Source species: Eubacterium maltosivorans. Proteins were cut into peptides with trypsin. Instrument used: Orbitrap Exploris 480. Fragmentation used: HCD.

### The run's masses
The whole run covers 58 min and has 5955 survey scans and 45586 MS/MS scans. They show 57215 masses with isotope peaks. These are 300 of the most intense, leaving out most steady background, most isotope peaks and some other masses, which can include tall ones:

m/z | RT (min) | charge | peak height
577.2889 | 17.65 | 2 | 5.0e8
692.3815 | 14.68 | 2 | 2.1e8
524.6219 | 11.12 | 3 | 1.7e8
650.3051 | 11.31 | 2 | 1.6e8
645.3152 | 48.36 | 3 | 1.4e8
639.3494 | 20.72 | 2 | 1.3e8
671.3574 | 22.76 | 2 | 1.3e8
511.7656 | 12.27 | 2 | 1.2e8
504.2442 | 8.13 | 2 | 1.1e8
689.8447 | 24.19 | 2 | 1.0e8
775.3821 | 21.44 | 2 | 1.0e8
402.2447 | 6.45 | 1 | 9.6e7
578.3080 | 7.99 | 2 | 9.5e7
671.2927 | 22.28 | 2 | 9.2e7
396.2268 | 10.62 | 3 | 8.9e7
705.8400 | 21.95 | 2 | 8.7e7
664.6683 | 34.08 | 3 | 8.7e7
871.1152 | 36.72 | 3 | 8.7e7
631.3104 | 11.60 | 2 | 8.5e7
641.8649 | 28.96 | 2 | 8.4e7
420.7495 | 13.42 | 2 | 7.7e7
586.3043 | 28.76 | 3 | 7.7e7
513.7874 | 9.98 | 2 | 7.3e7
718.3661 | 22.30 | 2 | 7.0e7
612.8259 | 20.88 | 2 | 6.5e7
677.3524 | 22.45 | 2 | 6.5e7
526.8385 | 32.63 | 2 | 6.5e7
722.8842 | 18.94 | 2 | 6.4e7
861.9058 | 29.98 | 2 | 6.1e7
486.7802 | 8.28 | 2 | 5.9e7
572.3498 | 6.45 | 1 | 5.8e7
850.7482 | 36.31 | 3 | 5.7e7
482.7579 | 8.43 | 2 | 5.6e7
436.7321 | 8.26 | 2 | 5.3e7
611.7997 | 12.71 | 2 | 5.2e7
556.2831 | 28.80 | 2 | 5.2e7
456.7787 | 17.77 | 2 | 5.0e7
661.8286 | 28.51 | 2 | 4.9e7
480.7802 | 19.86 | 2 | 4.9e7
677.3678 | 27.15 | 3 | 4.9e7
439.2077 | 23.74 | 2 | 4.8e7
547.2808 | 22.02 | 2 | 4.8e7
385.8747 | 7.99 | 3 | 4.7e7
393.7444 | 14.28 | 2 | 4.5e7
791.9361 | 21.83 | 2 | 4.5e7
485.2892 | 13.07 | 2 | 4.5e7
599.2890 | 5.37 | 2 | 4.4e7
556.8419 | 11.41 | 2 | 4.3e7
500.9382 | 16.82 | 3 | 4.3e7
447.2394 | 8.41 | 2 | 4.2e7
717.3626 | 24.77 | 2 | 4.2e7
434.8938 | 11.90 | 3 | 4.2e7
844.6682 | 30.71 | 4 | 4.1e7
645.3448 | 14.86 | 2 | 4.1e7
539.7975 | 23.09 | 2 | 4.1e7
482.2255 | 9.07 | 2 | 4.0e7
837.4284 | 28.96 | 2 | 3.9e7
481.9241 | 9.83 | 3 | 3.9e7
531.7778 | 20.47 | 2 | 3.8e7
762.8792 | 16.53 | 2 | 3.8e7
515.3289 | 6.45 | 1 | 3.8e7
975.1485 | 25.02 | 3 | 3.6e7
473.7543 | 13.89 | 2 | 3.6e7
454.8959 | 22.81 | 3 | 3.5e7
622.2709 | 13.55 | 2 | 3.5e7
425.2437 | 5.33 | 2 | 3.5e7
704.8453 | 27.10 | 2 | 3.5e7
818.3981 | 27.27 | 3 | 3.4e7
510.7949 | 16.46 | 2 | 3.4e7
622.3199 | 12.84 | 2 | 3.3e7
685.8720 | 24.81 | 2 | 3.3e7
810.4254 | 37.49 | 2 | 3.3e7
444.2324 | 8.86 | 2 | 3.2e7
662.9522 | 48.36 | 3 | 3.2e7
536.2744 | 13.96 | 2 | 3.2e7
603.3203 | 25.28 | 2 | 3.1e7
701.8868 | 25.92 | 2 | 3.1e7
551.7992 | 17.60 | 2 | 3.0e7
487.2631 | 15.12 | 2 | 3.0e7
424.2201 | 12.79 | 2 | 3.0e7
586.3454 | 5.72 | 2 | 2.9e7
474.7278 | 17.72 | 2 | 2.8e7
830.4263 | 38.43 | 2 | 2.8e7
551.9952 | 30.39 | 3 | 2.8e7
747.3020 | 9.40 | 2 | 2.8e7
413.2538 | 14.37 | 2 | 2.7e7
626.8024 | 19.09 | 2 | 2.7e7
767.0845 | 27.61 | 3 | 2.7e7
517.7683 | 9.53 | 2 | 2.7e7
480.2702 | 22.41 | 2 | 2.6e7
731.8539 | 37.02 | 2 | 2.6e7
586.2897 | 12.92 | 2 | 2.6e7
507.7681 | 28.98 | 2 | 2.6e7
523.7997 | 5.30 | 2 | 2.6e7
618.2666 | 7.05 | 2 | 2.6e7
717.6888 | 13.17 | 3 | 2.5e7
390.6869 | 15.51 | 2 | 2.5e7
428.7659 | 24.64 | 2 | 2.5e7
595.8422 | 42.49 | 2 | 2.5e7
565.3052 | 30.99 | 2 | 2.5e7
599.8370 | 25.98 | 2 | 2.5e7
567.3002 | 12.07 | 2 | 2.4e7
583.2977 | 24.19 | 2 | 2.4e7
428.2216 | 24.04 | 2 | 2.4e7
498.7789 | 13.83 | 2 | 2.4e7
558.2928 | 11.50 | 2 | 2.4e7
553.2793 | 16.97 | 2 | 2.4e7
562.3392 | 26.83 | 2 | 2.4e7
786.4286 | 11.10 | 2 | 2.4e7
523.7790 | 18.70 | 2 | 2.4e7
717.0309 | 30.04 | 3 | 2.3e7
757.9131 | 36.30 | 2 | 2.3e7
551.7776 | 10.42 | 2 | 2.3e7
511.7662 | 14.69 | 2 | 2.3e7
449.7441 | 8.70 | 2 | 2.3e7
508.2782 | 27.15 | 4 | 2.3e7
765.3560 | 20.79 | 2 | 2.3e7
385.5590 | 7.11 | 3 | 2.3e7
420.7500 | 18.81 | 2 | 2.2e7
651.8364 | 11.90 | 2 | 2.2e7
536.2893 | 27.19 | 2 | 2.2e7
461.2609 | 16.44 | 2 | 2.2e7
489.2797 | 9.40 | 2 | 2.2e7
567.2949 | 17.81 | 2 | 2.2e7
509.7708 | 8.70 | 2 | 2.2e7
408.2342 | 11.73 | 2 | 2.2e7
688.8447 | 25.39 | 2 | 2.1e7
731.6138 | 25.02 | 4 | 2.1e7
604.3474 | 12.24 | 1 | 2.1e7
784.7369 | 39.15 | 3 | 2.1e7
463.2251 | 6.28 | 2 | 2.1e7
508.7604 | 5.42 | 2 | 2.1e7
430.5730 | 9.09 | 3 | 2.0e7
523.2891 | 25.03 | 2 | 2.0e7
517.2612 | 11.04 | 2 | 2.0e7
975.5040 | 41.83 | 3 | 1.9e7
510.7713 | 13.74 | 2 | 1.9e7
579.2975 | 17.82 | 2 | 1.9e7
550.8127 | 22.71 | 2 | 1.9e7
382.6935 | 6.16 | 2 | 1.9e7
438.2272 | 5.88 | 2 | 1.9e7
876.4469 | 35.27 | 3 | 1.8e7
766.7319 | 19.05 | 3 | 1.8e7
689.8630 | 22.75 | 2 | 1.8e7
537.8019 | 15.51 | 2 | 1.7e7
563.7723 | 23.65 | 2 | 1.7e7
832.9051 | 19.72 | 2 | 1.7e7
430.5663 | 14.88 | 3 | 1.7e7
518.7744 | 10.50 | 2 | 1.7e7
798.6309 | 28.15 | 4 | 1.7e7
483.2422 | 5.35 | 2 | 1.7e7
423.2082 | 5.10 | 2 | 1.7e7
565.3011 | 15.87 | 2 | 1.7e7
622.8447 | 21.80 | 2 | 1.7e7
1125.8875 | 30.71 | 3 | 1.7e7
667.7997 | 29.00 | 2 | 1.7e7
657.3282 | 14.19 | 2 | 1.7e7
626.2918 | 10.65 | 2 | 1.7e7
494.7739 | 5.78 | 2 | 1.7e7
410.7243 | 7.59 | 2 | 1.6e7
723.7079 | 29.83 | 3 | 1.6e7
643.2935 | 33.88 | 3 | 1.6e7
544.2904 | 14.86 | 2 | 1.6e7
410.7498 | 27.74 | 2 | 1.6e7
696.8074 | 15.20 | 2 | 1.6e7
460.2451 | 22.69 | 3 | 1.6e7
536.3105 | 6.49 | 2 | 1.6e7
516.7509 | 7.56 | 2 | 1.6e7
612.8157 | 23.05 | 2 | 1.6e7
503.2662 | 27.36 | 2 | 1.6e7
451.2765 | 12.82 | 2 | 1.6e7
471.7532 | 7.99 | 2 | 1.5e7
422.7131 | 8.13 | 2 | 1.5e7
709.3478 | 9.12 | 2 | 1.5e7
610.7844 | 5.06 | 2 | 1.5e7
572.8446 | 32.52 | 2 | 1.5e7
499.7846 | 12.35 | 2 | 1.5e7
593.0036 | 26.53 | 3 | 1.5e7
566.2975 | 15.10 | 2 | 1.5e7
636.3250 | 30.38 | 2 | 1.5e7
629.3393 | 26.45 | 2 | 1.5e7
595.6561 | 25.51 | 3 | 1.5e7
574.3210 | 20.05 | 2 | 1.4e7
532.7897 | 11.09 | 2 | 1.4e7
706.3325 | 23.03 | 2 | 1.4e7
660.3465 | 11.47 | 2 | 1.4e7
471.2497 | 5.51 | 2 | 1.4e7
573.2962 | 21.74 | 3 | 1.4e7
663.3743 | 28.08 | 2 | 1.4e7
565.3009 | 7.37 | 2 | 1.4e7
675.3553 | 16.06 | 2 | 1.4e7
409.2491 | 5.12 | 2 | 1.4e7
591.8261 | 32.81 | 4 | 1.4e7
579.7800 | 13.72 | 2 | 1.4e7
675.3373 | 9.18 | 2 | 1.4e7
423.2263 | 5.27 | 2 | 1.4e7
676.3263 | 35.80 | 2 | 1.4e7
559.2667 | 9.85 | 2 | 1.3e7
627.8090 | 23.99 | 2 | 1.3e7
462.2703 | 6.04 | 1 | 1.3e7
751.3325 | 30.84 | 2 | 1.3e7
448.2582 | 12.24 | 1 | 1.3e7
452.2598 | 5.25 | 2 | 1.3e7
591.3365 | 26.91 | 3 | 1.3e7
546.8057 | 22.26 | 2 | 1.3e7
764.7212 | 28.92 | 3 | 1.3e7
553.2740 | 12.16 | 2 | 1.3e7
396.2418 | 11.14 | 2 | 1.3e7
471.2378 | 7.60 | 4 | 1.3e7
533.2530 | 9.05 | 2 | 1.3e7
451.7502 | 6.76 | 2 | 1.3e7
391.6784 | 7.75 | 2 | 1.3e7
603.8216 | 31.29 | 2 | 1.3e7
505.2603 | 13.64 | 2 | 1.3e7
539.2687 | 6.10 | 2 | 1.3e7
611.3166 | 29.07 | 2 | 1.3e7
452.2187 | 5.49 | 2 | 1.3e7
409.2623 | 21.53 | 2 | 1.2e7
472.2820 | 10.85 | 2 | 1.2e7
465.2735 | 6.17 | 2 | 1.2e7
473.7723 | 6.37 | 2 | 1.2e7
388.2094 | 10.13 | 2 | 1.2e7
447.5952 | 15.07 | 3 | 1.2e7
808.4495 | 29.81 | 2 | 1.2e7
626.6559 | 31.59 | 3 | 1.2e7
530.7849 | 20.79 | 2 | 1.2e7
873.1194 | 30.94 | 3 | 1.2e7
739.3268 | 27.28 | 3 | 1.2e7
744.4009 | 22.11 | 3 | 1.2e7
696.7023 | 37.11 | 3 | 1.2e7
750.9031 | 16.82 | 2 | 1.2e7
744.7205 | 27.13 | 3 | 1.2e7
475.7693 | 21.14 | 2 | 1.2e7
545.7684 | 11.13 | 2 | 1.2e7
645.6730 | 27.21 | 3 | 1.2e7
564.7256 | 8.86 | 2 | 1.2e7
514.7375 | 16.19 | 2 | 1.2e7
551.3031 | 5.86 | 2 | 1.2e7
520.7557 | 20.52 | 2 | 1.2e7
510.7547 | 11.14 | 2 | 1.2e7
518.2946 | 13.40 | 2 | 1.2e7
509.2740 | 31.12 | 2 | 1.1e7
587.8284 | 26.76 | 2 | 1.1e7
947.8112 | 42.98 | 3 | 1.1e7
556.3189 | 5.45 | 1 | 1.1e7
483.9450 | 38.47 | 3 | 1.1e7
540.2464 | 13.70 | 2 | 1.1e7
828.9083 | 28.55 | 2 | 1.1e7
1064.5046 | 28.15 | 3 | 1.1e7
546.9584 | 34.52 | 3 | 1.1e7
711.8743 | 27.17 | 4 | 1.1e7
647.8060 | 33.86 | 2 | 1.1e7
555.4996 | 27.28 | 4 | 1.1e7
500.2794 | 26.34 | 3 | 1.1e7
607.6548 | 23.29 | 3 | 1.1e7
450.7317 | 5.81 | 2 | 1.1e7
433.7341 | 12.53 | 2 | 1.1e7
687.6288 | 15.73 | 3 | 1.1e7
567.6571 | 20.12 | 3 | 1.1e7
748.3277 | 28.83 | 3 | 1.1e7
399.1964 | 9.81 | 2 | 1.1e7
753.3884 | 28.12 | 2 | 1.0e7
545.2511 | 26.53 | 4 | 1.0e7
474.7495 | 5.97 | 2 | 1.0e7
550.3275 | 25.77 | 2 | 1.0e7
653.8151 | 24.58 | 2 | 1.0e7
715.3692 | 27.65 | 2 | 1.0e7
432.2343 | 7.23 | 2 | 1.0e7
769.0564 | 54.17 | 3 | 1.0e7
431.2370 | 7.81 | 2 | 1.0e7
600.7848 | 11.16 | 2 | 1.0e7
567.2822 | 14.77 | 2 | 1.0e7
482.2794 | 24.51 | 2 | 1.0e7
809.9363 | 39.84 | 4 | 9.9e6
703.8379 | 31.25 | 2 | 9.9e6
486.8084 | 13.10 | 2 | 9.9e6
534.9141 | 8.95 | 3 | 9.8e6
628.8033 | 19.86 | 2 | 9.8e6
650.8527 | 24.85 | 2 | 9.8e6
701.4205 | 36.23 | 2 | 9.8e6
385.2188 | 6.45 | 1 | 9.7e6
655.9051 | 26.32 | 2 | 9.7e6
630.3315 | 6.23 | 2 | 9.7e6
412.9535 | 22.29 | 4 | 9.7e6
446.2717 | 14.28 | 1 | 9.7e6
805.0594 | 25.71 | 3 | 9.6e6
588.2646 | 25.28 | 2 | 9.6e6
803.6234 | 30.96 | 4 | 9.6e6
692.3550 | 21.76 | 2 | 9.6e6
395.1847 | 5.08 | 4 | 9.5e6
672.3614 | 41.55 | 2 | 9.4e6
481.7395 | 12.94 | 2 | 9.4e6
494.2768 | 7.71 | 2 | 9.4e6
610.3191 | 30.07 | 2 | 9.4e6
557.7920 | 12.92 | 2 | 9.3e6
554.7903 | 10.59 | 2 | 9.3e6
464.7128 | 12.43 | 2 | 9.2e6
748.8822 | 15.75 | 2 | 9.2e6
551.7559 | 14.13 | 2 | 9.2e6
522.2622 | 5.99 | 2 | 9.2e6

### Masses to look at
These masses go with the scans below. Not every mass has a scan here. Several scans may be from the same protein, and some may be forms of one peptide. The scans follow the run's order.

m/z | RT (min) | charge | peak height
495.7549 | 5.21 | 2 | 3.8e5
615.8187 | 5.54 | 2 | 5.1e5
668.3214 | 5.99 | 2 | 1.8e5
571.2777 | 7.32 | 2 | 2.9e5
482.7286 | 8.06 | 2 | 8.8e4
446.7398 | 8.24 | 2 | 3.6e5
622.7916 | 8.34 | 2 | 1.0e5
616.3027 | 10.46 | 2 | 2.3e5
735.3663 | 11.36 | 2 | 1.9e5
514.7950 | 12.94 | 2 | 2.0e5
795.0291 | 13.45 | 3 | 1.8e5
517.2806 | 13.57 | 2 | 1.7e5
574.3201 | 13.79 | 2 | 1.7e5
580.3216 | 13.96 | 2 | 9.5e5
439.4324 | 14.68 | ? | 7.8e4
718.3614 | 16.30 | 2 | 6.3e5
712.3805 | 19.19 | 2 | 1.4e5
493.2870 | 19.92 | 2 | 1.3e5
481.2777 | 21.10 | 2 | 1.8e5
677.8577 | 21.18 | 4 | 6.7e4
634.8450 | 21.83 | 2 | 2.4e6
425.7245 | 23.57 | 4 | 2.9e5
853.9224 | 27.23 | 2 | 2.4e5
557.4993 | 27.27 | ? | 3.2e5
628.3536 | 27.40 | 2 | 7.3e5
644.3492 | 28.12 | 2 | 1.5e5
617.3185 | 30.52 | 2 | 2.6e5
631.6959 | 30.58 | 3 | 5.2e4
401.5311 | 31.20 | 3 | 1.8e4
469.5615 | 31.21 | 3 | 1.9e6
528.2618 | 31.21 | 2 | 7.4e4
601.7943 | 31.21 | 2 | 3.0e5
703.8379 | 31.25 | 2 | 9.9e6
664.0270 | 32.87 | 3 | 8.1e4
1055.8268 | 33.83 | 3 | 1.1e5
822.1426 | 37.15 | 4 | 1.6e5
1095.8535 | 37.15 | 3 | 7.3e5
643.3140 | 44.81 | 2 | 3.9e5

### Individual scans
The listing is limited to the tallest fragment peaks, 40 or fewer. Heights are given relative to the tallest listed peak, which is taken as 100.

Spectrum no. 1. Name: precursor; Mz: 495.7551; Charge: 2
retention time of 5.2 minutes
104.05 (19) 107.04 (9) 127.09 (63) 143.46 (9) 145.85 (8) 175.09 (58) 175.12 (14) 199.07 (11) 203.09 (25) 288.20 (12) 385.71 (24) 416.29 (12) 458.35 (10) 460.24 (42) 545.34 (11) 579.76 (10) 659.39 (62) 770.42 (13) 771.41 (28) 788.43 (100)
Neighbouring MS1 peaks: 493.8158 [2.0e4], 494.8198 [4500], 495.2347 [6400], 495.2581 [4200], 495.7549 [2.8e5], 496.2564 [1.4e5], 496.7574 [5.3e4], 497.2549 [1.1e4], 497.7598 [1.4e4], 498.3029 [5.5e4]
Leading candidate: AMENEKIR 99%
Annotation:
104.05: M immonium
175.09: a2
175.12: y1
203.09: b2
288.20: y2
385.71: y6-H2O^2
416.29: y3
460.24: y7^2
545.34: y4
659.39: y5
770.42: y6-H2O
771.41: y6-NH3
788.43: y6

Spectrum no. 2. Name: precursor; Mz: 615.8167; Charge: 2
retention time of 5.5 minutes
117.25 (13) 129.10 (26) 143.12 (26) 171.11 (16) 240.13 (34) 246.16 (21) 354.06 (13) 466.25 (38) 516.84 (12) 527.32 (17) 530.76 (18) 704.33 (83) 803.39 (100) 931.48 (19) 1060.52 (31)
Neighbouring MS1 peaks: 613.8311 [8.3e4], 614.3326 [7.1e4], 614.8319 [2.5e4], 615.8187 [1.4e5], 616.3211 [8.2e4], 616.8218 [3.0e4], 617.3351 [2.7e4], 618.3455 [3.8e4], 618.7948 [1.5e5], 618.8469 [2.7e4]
Leading candidate: AVEKVEAEEAR 99%
Annotation:
143.12: a2
171.11: b2
246.16: y2
466.25: y8^2
527.32: b5
530.76: y9^2
704.33: y6
803.39: y7
931.48: y8
1060.52: y9

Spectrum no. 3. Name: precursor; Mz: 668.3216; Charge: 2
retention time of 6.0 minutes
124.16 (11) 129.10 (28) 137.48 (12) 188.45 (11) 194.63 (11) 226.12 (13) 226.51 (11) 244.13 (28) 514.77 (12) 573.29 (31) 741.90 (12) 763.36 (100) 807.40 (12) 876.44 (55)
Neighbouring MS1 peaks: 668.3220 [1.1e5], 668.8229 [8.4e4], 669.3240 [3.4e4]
Leading candidate: SEDKITEESAAR 60% / something unlisted 40%
Annotation:
244.13: internal DK
573.29: b5
763.36: y7
876.44: y8

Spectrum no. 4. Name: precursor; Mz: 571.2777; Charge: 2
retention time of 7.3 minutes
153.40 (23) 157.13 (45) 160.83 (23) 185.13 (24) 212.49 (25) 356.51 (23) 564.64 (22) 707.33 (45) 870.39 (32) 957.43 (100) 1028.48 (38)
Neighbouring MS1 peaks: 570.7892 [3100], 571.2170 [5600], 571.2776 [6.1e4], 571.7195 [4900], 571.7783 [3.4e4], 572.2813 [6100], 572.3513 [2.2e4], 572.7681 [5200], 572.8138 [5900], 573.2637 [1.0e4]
Leading candidate: LASYSQESTR 90%
Annotation:
157.13: a2
185.13: b2
707.33: y6
870.39: y7
957.43: y8
1028.48: y9

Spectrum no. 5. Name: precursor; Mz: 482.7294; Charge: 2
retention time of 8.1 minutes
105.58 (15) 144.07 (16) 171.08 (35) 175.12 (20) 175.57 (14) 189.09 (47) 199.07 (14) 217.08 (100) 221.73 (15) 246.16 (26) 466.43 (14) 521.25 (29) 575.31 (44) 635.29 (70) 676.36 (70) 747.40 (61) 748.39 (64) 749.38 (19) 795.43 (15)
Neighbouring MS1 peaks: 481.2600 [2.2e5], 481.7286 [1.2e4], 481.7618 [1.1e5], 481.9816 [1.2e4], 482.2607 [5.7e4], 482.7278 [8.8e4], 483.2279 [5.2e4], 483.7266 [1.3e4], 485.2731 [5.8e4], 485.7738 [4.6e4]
Leading candidate: DTINSQMR 99%
Annotation:
175.12: y1
189.09: a2
199.07: b2-H2O
217.08: b2
521.25: y4
635.29: y5
748.39: y6

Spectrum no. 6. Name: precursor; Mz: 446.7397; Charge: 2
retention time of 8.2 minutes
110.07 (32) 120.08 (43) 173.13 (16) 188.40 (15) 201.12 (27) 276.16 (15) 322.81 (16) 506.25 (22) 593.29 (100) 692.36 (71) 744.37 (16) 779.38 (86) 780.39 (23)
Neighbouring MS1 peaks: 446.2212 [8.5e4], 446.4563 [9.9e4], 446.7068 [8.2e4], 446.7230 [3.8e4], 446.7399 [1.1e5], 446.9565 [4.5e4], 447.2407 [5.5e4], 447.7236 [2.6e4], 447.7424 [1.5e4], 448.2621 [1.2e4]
Leading candidate: LSVSETTR 99%
Annotation:
173.13: a2
201.12: b2
276.16: y2
506.25: y4
593.29: y5
692.36: y6
779.38: y7

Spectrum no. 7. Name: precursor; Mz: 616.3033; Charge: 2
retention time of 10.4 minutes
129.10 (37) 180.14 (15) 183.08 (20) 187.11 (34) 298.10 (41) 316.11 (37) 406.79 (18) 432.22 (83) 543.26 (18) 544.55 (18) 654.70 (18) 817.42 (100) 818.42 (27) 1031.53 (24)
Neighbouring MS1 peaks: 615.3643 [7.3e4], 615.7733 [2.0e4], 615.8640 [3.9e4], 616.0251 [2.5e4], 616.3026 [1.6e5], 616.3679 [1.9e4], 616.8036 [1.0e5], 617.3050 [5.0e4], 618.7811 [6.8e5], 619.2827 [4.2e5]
Leading candidate: EADVGTVQPGMK 90%
Annotation:
129.10: y1-H2O
183.08: b2-H2O
298.10: b3-H2O
316.11: b3
432.22: y4
543.26: y5-NH3
817.42: y8
1031.53: y10

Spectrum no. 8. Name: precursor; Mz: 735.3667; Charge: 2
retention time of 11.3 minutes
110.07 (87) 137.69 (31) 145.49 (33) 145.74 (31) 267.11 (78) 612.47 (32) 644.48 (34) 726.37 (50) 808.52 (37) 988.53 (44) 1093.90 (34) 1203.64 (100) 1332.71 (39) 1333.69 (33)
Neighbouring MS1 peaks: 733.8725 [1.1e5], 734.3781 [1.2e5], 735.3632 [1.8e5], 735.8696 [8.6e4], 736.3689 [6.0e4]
Leading candidate: HESQTLEQVTAAR 60% / something unlisted 40%
Annotation:
110.07: H immonium
267.11: b2
726.37: precursor-H2O^2
988.53: y9
1203.64: y11

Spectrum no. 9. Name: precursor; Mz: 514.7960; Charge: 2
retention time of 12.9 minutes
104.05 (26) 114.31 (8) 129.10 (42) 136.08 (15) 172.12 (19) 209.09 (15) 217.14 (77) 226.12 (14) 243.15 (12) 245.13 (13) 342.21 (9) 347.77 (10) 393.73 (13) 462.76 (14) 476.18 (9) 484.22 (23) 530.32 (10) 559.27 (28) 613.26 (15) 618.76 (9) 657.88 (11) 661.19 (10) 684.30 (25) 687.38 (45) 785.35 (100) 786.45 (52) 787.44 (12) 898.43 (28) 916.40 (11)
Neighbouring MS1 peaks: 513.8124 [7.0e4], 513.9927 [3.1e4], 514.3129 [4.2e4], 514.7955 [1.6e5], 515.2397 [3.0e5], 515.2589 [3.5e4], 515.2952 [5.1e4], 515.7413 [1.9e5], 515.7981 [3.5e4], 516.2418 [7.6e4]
Leading candidate: NKVNDILGR 90%
Annotation:
226.12: b2-NH3
243.15: b2
342.21: b3
393.73: y7^2
687.38: y6
786.45: y7

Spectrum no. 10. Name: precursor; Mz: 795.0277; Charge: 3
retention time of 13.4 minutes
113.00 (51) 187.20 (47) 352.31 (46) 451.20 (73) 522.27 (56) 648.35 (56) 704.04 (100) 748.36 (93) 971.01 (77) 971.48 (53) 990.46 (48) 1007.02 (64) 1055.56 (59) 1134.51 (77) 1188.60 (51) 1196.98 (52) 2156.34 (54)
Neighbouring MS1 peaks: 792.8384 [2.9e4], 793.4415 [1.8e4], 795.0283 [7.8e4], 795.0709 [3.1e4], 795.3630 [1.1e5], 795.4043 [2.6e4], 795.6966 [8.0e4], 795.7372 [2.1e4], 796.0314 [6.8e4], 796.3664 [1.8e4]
Leading candidate: QSSASGTGATAAASTGSQNPEFEAR 60% / something unlisted 40%
Annotation:
522.27: y4
748.36: y6
990.46: b12
1134.51: y10

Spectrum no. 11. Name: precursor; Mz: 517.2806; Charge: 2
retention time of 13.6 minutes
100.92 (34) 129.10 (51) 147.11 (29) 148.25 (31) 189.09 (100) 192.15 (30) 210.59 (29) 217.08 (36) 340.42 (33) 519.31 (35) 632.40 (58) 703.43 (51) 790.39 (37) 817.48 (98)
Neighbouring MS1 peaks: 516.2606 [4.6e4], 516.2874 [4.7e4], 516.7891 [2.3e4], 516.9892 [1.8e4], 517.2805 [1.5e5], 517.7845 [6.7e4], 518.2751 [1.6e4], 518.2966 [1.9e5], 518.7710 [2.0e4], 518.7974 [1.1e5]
Leading candidate: SENALTGTLK 99%
Annotation:
129.10: y1-H2O
147.11: y1
189.09: a2
217.08: b2
519.31: y5
632.40: y6
703.43: y7
817.48: y8

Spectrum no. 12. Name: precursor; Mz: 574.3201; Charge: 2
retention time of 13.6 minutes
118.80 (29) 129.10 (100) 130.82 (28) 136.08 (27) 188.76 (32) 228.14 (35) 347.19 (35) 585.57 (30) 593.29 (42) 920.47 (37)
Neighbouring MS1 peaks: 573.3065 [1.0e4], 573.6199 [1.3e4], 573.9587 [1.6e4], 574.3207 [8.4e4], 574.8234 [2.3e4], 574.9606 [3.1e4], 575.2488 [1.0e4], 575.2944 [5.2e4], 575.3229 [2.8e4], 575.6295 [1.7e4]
Leading candidate: KVIDVPGYEK 60% / something unlisted 40%
Annotation:
129.10: y1-H2O
136.08: Y immonium
593.29: y5
920.47: y8

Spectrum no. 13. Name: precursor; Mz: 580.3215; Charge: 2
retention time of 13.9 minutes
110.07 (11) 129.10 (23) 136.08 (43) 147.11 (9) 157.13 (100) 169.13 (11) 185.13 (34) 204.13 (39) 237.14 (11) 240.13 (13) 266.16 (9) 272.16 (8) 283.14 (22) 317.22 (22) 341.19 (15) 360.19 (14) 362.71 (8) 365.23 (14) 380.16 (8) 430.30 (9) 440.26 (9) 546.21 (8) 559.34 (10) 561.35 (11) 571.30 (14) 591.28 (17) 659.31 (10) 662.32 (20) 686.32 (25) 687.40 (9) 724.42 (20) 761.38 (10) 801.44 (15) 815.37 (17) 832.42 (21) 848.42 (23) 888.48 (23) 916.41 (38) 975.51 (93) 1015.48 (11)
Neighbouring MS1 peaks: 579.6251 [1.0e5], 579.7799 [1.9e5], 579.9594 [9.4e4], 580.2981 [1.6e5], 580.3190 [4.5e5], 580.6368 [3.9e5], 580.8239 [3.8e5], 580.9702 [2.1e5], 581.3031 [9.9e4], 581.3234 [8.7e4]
Leading candidate: ALSSNQEILGK 99%
Annotation:
129.10: y1-H2O
147.11: y1
157.13: a2
185.13: b2
204.13: y2
272.16: b3
317.22: y3
430.30: y4
559.34: y5
571.30: precursor-H2O^2
687.40: y6
801.44: y7
888.48: y8
975.51: y9
Probably mixed in: KHVPVYVTEDMVGHK (3+, m/z 580.30): b2 266.16, y3 341.19, b3 365.23, y4 440.26, b5 561.35, y6 686.32, b6 724.42, y7 815.37, y8 916.41, y9 1015.48

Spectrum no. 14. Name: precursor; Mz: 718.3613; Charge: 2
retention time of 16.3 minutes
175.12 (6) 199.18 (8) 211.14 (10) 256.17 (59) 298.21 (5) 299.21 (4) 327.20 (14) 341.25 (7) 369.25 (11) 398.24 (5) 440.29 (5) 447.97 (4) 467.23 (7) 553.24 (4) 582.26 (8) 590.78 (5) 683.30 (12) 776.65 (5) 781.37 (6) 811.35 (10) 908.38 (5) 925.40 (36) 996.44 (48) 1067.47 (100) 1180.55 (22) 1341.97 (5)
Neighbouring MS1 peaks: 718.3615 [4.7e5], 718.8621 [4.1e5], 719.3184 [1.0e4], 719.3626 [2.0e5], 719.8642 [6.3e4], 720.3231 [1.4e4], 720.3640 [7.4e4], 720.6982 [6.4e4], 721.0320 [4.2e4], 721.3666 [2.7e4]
Leading candidate: AALIAANQTDYER 99%
Annotation:
175.12: y1
256.17: b3
298.21: internal ALI
341.25: a4
369.25: b4
440.29: b5
467.23: y3
582.26: y4
590.78: y10^2
683.30: y5
811.35: y6
908.38: y7-NH3
925.40: y7
996.44: y8
1067.47: y9
1180.55: y10

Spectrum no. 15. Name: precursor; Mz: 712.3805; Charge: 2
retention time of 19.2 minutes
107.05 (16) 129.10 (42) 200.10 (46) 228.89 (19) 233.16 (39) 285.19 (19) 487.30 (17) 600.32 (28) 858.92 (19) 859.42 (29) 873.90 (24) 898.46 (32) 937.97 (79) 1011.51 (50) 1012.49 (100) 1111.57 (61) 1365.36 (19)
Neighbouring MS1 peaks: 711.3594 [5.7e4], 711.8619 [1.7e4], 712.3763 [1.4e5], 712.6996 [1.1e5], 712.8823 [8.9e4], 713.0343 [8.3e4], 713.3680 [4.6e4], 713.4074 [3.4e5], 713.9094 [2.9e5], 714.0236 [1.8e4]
Leading candidate: GAAIVNTTSVTAYR 90%
Annotation:
200.10: b3
898.46: y8
1012.49: y9
1111.57: y10

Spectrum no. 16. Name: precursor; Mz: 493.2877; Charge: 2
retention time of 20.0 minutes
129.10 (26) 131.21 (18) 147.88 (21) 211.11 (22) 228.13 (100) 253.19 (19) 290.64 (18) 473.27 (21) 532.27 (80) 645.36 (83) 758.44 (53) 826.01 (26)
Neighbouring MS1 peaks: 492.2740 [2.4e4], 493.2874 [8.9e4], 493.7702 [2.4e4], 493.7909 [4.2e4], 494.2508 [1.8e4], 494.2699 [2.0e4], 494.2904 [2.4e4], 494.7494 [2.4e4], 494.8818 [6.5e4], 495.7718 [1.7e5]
Leading candidate: LNIIVEER 90%
Annotation:
211.11: b2-NH3
228.13: b2
532.27: y4
645.36: y5
758.44: y6

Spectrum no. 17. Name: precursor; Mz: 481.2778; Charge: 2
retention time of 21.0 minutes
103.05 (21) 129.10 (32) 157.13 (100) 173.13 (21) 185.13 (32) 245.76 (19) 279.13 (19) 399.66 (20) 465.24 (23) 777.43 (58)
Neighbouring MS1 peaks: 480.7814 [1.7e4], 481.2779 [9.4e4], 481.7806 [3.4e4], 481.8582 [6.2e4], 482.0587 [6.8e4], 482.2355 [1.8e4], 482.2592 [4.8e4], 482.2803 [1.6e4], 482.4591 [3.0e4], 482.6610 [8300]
Leading candidate: AIALQFGNK 90%
Annotation:
129.10: y1-H2O
157.13: a2
185.13: b2
465.24: y4
777.43: y7

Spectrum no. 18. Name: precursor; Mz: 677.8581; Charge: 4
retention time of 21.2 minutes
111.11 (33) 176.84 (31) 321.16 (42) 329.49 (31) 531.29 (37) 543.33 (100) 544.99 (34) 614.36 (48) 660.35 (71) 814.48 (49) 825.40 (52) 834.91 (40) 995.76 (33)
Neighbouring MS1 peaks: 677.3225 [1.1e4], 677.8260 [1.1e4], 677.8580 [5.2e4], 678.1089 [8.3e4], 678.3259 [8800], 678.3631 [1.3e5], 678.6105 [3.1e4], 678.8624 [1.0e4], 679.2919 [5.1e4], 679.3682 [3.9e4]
Leading candidate: VSIKTDATGDKEYTGTVQSIAPTAVR 60% / something unlisted 40%
Annotation:
543.33: y5
614.36: y6
814.48: y8
825.40: b16-H2O^2

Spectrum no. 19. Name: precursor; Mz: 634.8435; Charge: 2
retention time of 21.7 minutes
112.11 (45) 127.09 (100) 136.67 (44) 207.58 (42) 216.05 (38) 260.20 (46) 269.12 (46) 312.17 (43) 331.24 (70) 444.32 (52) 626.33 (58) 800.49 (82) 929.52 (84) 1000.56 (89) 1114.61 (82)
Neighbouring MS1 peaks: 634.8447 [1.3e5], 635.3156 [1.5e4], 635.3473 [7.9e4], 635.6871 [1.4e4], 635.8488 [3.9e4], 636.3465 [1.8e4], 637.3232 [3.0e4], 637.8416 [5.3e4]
Leading candidate: GPNAEQVEIALK 99%
Annotation:
127.09: a2
260.20: y2
269.12: b3
331.24: y3
444.32: y4
626.33: precursor-NH3^2
800.49: y7
929.52: y8
1000.56: y9
1114.61: y10

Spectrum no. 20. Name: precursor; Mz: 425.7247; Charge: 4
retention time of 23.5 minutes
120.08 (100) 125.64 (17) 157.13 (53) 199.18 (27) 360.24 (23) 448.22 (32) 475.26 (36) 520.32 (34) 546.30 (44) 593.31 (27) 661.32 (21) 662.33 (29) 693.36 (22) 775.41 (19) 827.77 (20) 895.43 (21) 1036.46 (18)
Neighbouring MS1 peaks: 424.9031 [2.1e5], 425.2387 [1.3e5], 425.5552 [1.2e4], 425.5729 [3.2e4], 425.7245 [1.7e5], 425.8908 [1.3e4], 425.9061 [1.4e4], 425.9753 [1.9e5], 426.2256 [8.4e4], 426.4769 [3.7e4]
Leading candidate: LIGHGDIVSDFADGKR 90%
Annotation:
120.08: F immonium
199.18: a2
360.24: y3
448.22: y8^2
475.26: y4
546.30: y5
593.31: b6
693.36: y6
895.43: y8

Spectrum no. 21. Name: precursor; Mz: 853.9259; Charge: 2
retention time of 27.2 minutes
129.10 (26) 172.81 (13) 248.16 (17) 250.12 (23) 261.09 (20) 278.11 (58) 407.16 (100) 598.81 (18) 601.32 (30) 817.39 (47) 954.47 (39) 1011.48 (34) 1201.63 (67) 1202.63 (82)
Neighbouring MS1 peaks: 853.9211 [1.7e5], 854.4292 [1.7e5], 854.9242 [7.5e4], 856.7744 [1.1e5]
Leading candidate: NYEVPGKDYFFVTK 90%
Annotation:
129.10: y1-H2O
248.16: y2
250.12: a2
261.09: b2-NH3
278.11: b2
407.16: b3
601.32: y10^2
1201.63: y10
1202.63: y10 iso1

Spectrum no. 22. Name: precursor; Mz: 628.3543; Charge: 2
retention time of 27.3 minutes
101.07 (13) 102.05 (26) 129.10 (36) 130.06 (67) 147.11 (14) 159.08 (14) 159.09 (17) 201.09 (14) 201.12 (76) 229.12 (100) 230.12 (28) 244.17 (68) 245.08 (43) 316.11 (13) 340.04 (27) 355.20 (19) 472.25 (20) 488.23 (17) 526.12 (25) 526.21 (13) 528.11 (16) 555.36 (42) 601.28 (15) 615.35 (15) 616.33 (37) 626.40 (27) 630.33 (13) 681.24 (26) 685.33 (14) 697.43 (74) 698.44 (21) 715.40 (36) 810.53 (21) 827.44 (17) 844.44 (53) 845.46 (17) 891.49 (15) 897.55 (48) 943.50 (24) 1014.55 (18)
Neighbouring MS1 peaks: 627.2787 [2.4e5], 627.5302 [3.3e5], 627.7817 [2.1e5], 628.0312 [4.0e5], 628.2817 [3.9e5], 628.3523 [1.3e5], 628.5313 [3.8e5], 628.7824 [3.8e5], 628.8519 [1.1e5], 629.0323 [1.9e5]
Leading candidate: SAAESLAAPLLGR 99%
Annotation:
102.05: E immonium
159.08: b2
230.12: b3
555.36: y5
626.40: y6
697.43: y7
810.53: y8
897.55: y9

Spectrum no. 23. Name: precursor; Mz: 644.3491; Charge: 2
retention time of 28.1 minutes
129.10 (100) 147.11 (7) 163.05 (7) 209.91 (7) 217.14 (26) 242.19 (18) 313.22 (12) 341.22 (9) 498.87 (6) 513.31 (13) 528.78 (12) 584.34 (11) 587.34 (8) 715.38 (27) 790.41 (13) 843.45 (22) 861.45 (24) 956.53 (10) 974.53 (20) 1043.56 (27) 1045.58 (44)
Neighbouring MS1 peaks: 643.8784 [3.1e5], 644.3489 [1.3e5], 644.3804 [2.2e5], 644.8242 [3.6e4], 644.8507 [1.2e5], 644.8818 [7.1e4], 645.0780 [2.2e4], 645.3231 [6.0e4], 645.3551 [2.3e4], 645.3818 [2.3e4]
Leading candidate: MISLQMAPQIR 99%
Annotation:
217.14: a2
513.31: y4
584.34: y5
715.38: y6
843.45: y7
956.53: y8
1043.56: y9
Probably mixed in: LKALADAMAAAIK (2+, m/z 643.88): y1 147.11, b2 242.19, b3 313.22, y8 790.41, y9 861.45, y10 974.53

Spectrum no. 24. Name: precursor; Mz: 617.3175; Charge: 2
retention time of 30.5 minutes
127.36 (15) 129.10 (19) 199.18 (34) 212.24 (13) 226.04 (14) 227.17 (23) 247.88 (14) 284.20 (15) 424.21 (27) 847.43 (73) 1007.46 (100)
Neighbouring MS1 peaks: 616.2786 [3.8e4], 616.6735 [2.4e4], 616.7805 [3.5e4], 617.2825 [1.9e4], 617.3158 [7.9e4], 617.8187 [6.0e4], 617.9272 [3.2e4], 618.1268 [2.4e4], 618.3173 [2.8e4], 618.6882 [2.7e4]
Leading candidate: LLGCPGELEFR 90%
Annotation:
199.18: a2
227.17: b2
284.20: b3
424.21: y7^2
847.43: y7
1007.46: y9

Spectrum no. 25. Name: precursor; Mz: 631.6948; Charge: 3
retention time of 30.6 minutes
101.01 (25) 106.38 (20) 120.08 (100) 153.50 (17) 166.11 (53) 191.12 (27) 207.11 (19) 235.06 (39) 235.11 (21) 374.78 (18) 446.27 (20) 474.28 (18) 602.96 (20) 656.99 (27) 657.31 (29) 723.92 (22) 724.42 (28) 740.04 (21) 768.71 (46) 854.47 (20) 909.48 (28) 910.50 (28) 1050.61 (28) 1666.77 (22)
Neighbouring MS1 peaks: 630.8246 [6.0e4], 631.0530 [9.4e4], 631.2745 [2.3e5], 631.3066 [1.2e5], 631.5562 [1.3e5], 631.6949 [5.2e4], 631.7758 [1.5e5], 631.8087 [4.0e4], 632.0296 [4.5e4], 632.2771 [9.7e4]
Leading candidate: SFIVPGKNPVSSALHLAR 60% / something unlisted 40%
Annotation:
120.08: F immonium
207.11: a2
235.11: b2
723.92: y14^2
724.42: y14^2 iso1
1050.61: y10

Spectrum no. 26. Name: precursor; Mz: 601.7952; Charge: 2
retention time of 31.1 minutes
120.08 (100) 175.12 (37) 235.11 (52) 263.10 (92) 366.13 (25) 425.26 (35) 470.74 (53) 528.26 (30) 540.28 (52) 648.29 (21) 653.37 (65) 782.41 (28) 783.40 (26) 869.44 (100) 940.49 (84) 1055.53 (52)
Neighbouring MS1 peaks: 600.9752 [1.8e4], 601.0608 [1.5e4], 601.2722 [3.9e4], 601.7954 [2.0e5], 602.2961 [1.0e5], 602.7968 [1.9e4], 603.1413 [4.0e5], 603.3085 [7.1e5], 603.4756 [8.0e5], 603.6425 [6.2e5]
Leading candidate: FDASELDHLR 99%
Annotation:
120.08: F immonium
175.12: y1
235.11: a2
263.10: b2
425.26: y3
470.74: y8^2
528.26: y9^2
540.28: y4
653.37: y5
782.41: y6
869.44: y7
940.49: y8
1055.53: y9

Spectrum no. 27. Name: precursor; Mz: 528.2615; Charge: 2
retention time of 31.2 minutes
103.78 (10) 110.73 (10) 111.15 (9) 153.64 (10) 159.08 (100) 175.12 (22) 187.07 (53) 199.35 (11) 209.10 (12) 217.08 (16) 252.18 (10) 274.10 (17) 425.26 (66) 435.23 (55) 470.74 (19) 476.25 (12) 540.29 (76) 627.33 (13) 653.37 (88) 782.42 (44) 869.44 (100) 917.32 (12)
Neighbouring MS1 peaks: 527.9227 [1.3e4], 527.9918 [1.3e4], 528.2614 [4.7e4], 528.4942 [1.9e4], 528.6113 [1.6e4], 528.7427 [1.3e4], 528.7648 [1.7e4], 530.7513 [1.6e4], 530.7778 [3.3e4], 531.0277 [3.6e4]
Compared with scan 26, this peptide measures about 147.07 Da lighter. The two peak together, so the shorter may have broken off the longer in the ion source. The peaks in common include scan 26's y1, y3, y4, y5, y6, y7 and y8^2.
Leading candidate: DASELDHLR 99%
Annotation:
159.08: a2
175.12: y1
187.07: b2
217.08: internal SE
274.10: b3
425.26: y3
435.23: y7^2
470.74: y8^2
540.29: y4
653.37: y5
782.42: y6
869.44: y7

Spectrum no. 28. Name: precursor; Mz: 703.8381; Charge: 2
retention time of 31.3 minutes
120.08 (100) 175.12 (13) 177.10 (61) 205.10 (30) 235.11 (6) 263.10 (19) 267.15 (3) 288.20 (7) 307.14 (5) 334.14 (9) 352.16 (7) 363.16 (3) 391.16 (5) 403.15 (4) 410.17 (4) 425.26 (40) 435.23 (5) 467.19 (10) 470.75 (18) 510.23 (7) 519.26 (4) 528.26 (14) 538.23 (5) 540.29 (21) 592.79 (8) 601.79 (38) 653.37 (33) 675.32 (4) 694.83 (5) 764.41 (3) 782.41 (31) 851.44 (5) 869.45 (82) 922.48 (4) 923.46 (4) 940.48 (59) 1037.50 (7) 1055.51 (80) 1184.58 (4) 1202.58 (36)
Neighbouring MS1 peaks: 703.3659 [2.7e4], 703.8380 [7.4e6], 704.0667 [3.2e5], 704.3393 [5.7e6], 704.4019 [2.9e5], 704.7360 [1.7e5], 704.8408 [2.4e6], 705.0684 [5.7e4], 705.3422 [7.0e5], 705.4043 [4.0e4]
Compared with scan 26, this peptide measures about 204.09 Da heavier. Recurring here: scan 26's y4, y5, y6, y7, y8, y8^2, y9 and y9^2. Moved by the same mass: that scan's b2 to 467.19 (b4 here).
Leading candidate: GFFDASELDHLR 99%
Annotation:
120.08: F immonium
175.12: y1
177.10: a2
205.10: b2
235.11: internal FD-CO
263.10: internal FD
288.20: y2
334.14: internal FDA
352.16: b3
410.17: internal FFD
425.26: y3
435.23: y7^2
467.19: b4
470.75: y8^2
510.23: a5
519.26: y9-H2O^2
528.26: y9^2
538.23: b5
540.29: y4
592.79: y10-H2O^2
601.79: y10^2
653.37: y5
675.32: y11^2
694.83: precursor-H2O^2
764.41: y6-H2O
782.41: y6
851.44: y7-H2O
869.45: y7
922.48: y8-H2O
923.46: y8-NH3
940.48: y8
1037.50: y9-H2O
1055.51: y9
1184.58: y10-H2O
1202.58: y10

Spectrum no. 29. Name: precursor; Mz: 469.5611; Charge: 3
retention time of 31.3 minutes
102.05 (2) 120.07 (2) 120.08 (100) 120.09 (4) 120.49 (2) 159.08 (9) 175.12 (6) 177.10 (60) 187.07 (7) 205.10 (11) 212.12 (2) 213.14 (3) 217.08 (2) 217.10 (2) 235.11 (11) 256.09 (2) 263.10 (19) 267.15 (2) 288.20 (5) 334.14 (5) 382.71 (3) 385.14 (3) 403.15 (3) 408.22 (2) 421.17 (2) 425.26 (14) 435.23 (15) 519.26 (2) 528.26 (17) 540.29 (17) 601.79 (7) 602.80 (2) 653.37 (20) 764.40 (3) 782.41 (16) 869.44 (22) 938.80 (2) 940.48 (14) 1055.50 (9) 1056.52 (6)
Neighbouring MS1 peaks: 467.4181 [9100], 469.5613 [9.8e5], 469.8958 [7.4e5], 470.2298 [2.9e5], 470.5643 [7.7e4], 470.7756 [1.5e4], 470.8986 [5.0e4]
Same neutral mass as scan 28, in a different charge state and at about the same time. The peaks in common include scan 28's y5, y6, y7, y7^2, y8, y9, y9^2 and y10^2.
Leading candidate: GFFDASELDHLR 99%
Annotation:
102.05: E immonium
120.08: F immonium
159.08: internal AS
175.12: y1
177.10: a2
187.07: internal DA
205.10: b2
213.14: y3^2
235.11: internal FD-CO
263.10: internal FD
288.20: y2
334.14: internal FDA
382.71: y6-H2O^2
421.17: internal FDAS
425.26: y3
435.23: y7^2
519.26: y9-H2O^2
528.26: y9^2
540.29: y4
601.79: y10^2
653.37: y5
764.40: y6-H2O
782.41: y6
869.44: y7
940.48: y8
1055.50: y9

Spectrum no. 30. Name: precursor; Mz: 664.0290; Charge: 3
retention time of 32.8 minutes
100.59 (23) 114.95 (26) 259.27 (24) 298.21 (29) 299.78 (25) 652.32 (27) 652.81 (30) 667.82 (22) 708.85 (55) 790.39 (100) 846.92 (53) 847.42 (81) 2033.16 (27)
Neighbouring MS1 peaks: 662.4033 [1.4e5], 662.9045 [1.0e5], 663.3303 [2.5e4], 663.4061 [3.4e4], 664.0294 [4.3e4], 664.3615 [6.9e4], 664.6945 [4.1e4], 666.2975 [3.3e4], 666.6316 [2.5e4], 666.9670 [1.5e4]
Leading candidate: LAILYLDSDDDAAAIVRR 60% / something unlisted 40%
Annotation:
298.21: b3
652.32: y12^2
652.81: y12^2 iso1
708.85: y13^2
790.39: y14^2
846.92: y15^2
847.42: y15^2 iso1

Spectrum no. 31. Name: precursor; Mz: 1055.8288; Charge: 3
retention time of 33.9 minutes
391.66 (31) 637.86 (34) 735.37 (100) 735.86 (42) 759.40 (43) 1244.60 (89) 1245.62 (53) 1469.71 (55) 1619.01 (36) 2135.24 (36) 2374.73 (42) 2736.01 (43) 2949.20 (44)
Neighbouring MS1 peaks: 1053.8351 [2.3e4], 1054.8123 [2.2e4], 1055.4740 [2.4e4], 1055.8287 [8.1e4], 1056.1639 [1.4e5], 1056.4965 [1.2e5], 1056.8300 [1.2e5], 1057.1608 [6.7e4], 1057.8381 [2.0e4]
Leading candidate: GGFGGQIATSWEVENYPGAPADTTGPSLTER 60% / something unlisted 40%
Annotation:
735.37: y15^2
759.40: y7
1244.60: y12
1469.71: y15

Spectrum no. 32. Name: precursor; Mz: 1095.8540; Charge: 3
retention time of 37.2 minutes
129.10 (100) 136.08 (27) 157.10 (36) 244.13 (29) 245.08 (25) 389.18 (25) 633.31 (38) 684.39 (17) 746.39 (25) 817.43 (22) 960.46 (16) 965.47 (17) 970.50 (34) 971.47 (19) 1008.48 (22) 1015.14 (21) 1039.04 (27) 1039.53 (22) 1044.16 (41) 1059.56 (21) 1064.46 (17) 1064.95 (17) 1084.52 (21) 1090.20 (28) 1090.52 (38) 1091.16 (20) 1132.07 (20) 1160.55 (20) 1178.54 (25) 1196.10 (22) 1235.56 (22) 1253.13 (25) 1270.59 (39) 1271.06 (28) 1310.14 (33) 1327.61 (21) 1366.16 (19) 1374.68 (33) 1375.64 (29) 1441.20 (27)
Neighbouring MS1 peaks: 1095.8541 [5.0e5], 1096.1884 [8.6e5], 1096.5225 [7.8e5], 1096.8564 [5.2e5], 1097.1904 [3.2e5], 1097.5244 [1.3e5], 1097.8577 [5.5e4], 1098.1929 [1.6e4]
Leading candidate: GVSYMENNAGWHGKGPNAEQVEIALKELED 99%
Annotation:
129.10: a2
136.08: Y immonium
157.10: b2
244.13: b3
245.08: y2-H2O
389.18: b4-H2O
633.31: y5
746.39: y6
817.43: y7
970.50: y18^2
1039.04: y19^2
1059.56: y9
1064.46: b20^2
1090.20: precursor-NH3^3
1132.07: y20^2
1178.54: b22^2
1196.10: y22^2
1253.13: y23^2
1270.59: b24^2
1310.14: y24^2
1366.16: y25-NH3^2
1374.68: y25^2

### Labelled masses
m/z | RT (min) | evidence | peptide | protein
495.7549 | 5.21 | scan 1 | AMENEKIR | trxB
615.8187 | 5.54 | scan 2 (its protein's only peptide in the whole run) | AVEKVEAEEAR | PTS fructose transporter subunit IIC (A0A4P9C9J8) (rests on one peptide)
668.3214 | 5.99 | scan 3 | SEDKITEESAAR (uncertain) | thyX, if the peptide is right
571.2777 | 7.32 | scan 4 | LASYSQESTR | thyX
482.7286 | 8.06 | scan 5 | DTINSQMR | SPFH/Band 7/PHB domain protein (A0A4P9C5X0)
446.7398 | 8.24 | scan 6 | LSVSETTR | gmk
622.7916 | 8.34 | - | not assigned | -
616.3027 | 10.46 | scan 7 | EADVGTVQPGMK | YknX-like beta-barrel domain-containing protein (A0A4V1GLJ6)
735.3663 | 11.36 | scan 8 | HESQTLEQVTAAR (uncertain) | LemA family protein (A0A4P9CB78), if the peptide is right
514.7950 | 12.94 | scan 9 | NKVNDILGR | gmk
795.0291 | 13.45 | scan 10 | QSSASGTGATAAASTGSQNPEFEAR (uncertain) | YknX-like beta-barrel domain-containing protein (A0A4V1GLJ6), if the peptide is right
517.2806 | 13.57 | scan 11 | SENALTGTLK | LemA family protein (A0A4P9CB78)
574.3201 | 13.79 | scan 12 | KVIDVPGYEK (uncertain) | MoxR family ATPase (A0A4P9C8E0), if the peptide is right
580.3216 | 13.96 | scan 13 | ALSSNQEILGK | KR domain-containing protein (A0A4P9C4X2)
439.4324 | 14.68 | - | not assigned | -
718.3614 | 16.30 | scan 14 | AALIAANQTDYER | proA
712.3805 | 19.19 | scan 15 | GAAIVNTTSVTAYR | KR domain-containing protein (A0A4P9C4X2)
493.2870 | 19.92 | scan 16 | LNIIVEER | YknX-like beta-barrel domain-containing protein (A0A4V1GLJ6)
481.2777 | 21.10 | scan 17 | AIALQFGNK | SDR family NAD(P)-dependent oxidoreductase (A0A4P9C737)
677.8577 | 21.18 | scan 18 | VSIKTDATGDKEYTGTVQSIAPTAVR (uncertain) | YknX-like beta-barrel domain-containing protein (A0A4V1GLJ6), if the peptide is right
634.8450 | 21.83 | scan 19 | GPNAEQVEIALK | Transketolase (A0A4P9C8J2)
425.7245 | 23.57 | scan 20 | LIGHGDIVSDFADGKR | proA
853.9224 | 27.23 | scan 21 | NYEVPGKDYFFVTK | gmk
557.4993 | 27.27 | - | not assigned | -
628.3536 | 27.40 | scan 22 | SAAESLAAPLLGR | proA
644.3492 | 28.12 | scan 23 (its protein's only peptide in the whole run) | MISLQMAPQIR | Toxic anion resistance protein (A0A4P9C3D2) (rests on one peptide)
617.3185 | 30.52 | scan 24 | LLGCPGELEFR | trxB
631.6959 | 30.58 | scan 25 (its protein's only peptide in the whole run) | SFIVPGKNPVSSALHLAR (uncertain) | Corrinoid adenosyltransferase (A0A4P9C881), if the peptide is right (rests on one peptide)
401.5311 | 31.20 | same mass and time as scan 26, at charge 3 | FDASELDHLR | Transketolase (A0A4P9C8J2)
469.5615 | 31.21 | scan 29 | GFFDASELDHLR | Transketolase (A0A4P9C8J2)
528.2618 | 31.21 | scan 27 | DASELDHLR | Transketolase (A0A4P9C8J2)
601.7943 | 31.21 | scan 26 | FDASELDHLR | Transketolase (A0A4P9C8J2)
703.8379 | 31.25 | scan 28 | GFFDASELDHLR | Transketolase (A0A4P9C8J2)
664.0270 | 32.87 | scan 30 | LAILYLDSDDDAAAIVRR (uncertain) | KR domain-containing protein (A0A4P9C4X2), if the peptide is right
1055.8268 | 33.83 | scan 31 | GGFGGQIATSWEVENYPGAPADTTGPSLTER (uncertain) | trxB, if the peptide is right
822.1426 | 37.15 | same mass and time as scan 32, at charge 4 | GVSYMENNAGWHGKGPNAEQVEIALKELED | Transketolase (A0A4P9C8J2)
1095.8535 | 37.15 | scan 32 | GVSYMENNAGWHGKGPNAEQVEIALKELED | Transketolase (A0A4P9C8J2)
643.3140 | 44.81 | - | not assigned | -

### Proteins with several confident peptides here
- Scans 1 and 24: 2 peptides of Thioredoxin reductase (trxB, A0A4P9CCD3). These scans cover residues 115-125 and 187-194 of its 310 residues. Scan 31 may belong here too.
- Scans 6, 9 and 21: 3 peptides of Guanylate kinase (gmk, A0A4P9C6J6). These scans cover residues 42-49, 53-66 and 202-210 of its 210 residues.
- Scans 7 and 16: 2 peptides of YknX-like beta-barrel domain-containing protein (CPZ25_001390, A0A4V1GLJ6). These scans cover residues 155-166 and 235-242 of its 340 residues. Scans 10 and 18 may belong here too.
- Scans 13 and 15: 2 peptides of KR domain-containing protein (CPZ25_003845, A0A4P9C4X2). These scans cover residues 176-189 and 210-220 of its 294 residues. Scan 30 may belong here too.
- Scans 14, 20 and 22: 3 peptides of Gamma-glutamyl phosphate reductase (proA, A0A4P9CDB7). These scans cover residues 39-64 and 401-416 of its 429 residues.
- Scans 19, 26, 27, 28, 29 and 32: 5 peptides of Transketolase (CPZ25_010845, A0A4P9C8J2). These scans cover residues 79-90 and 240-269 of its 269 residues.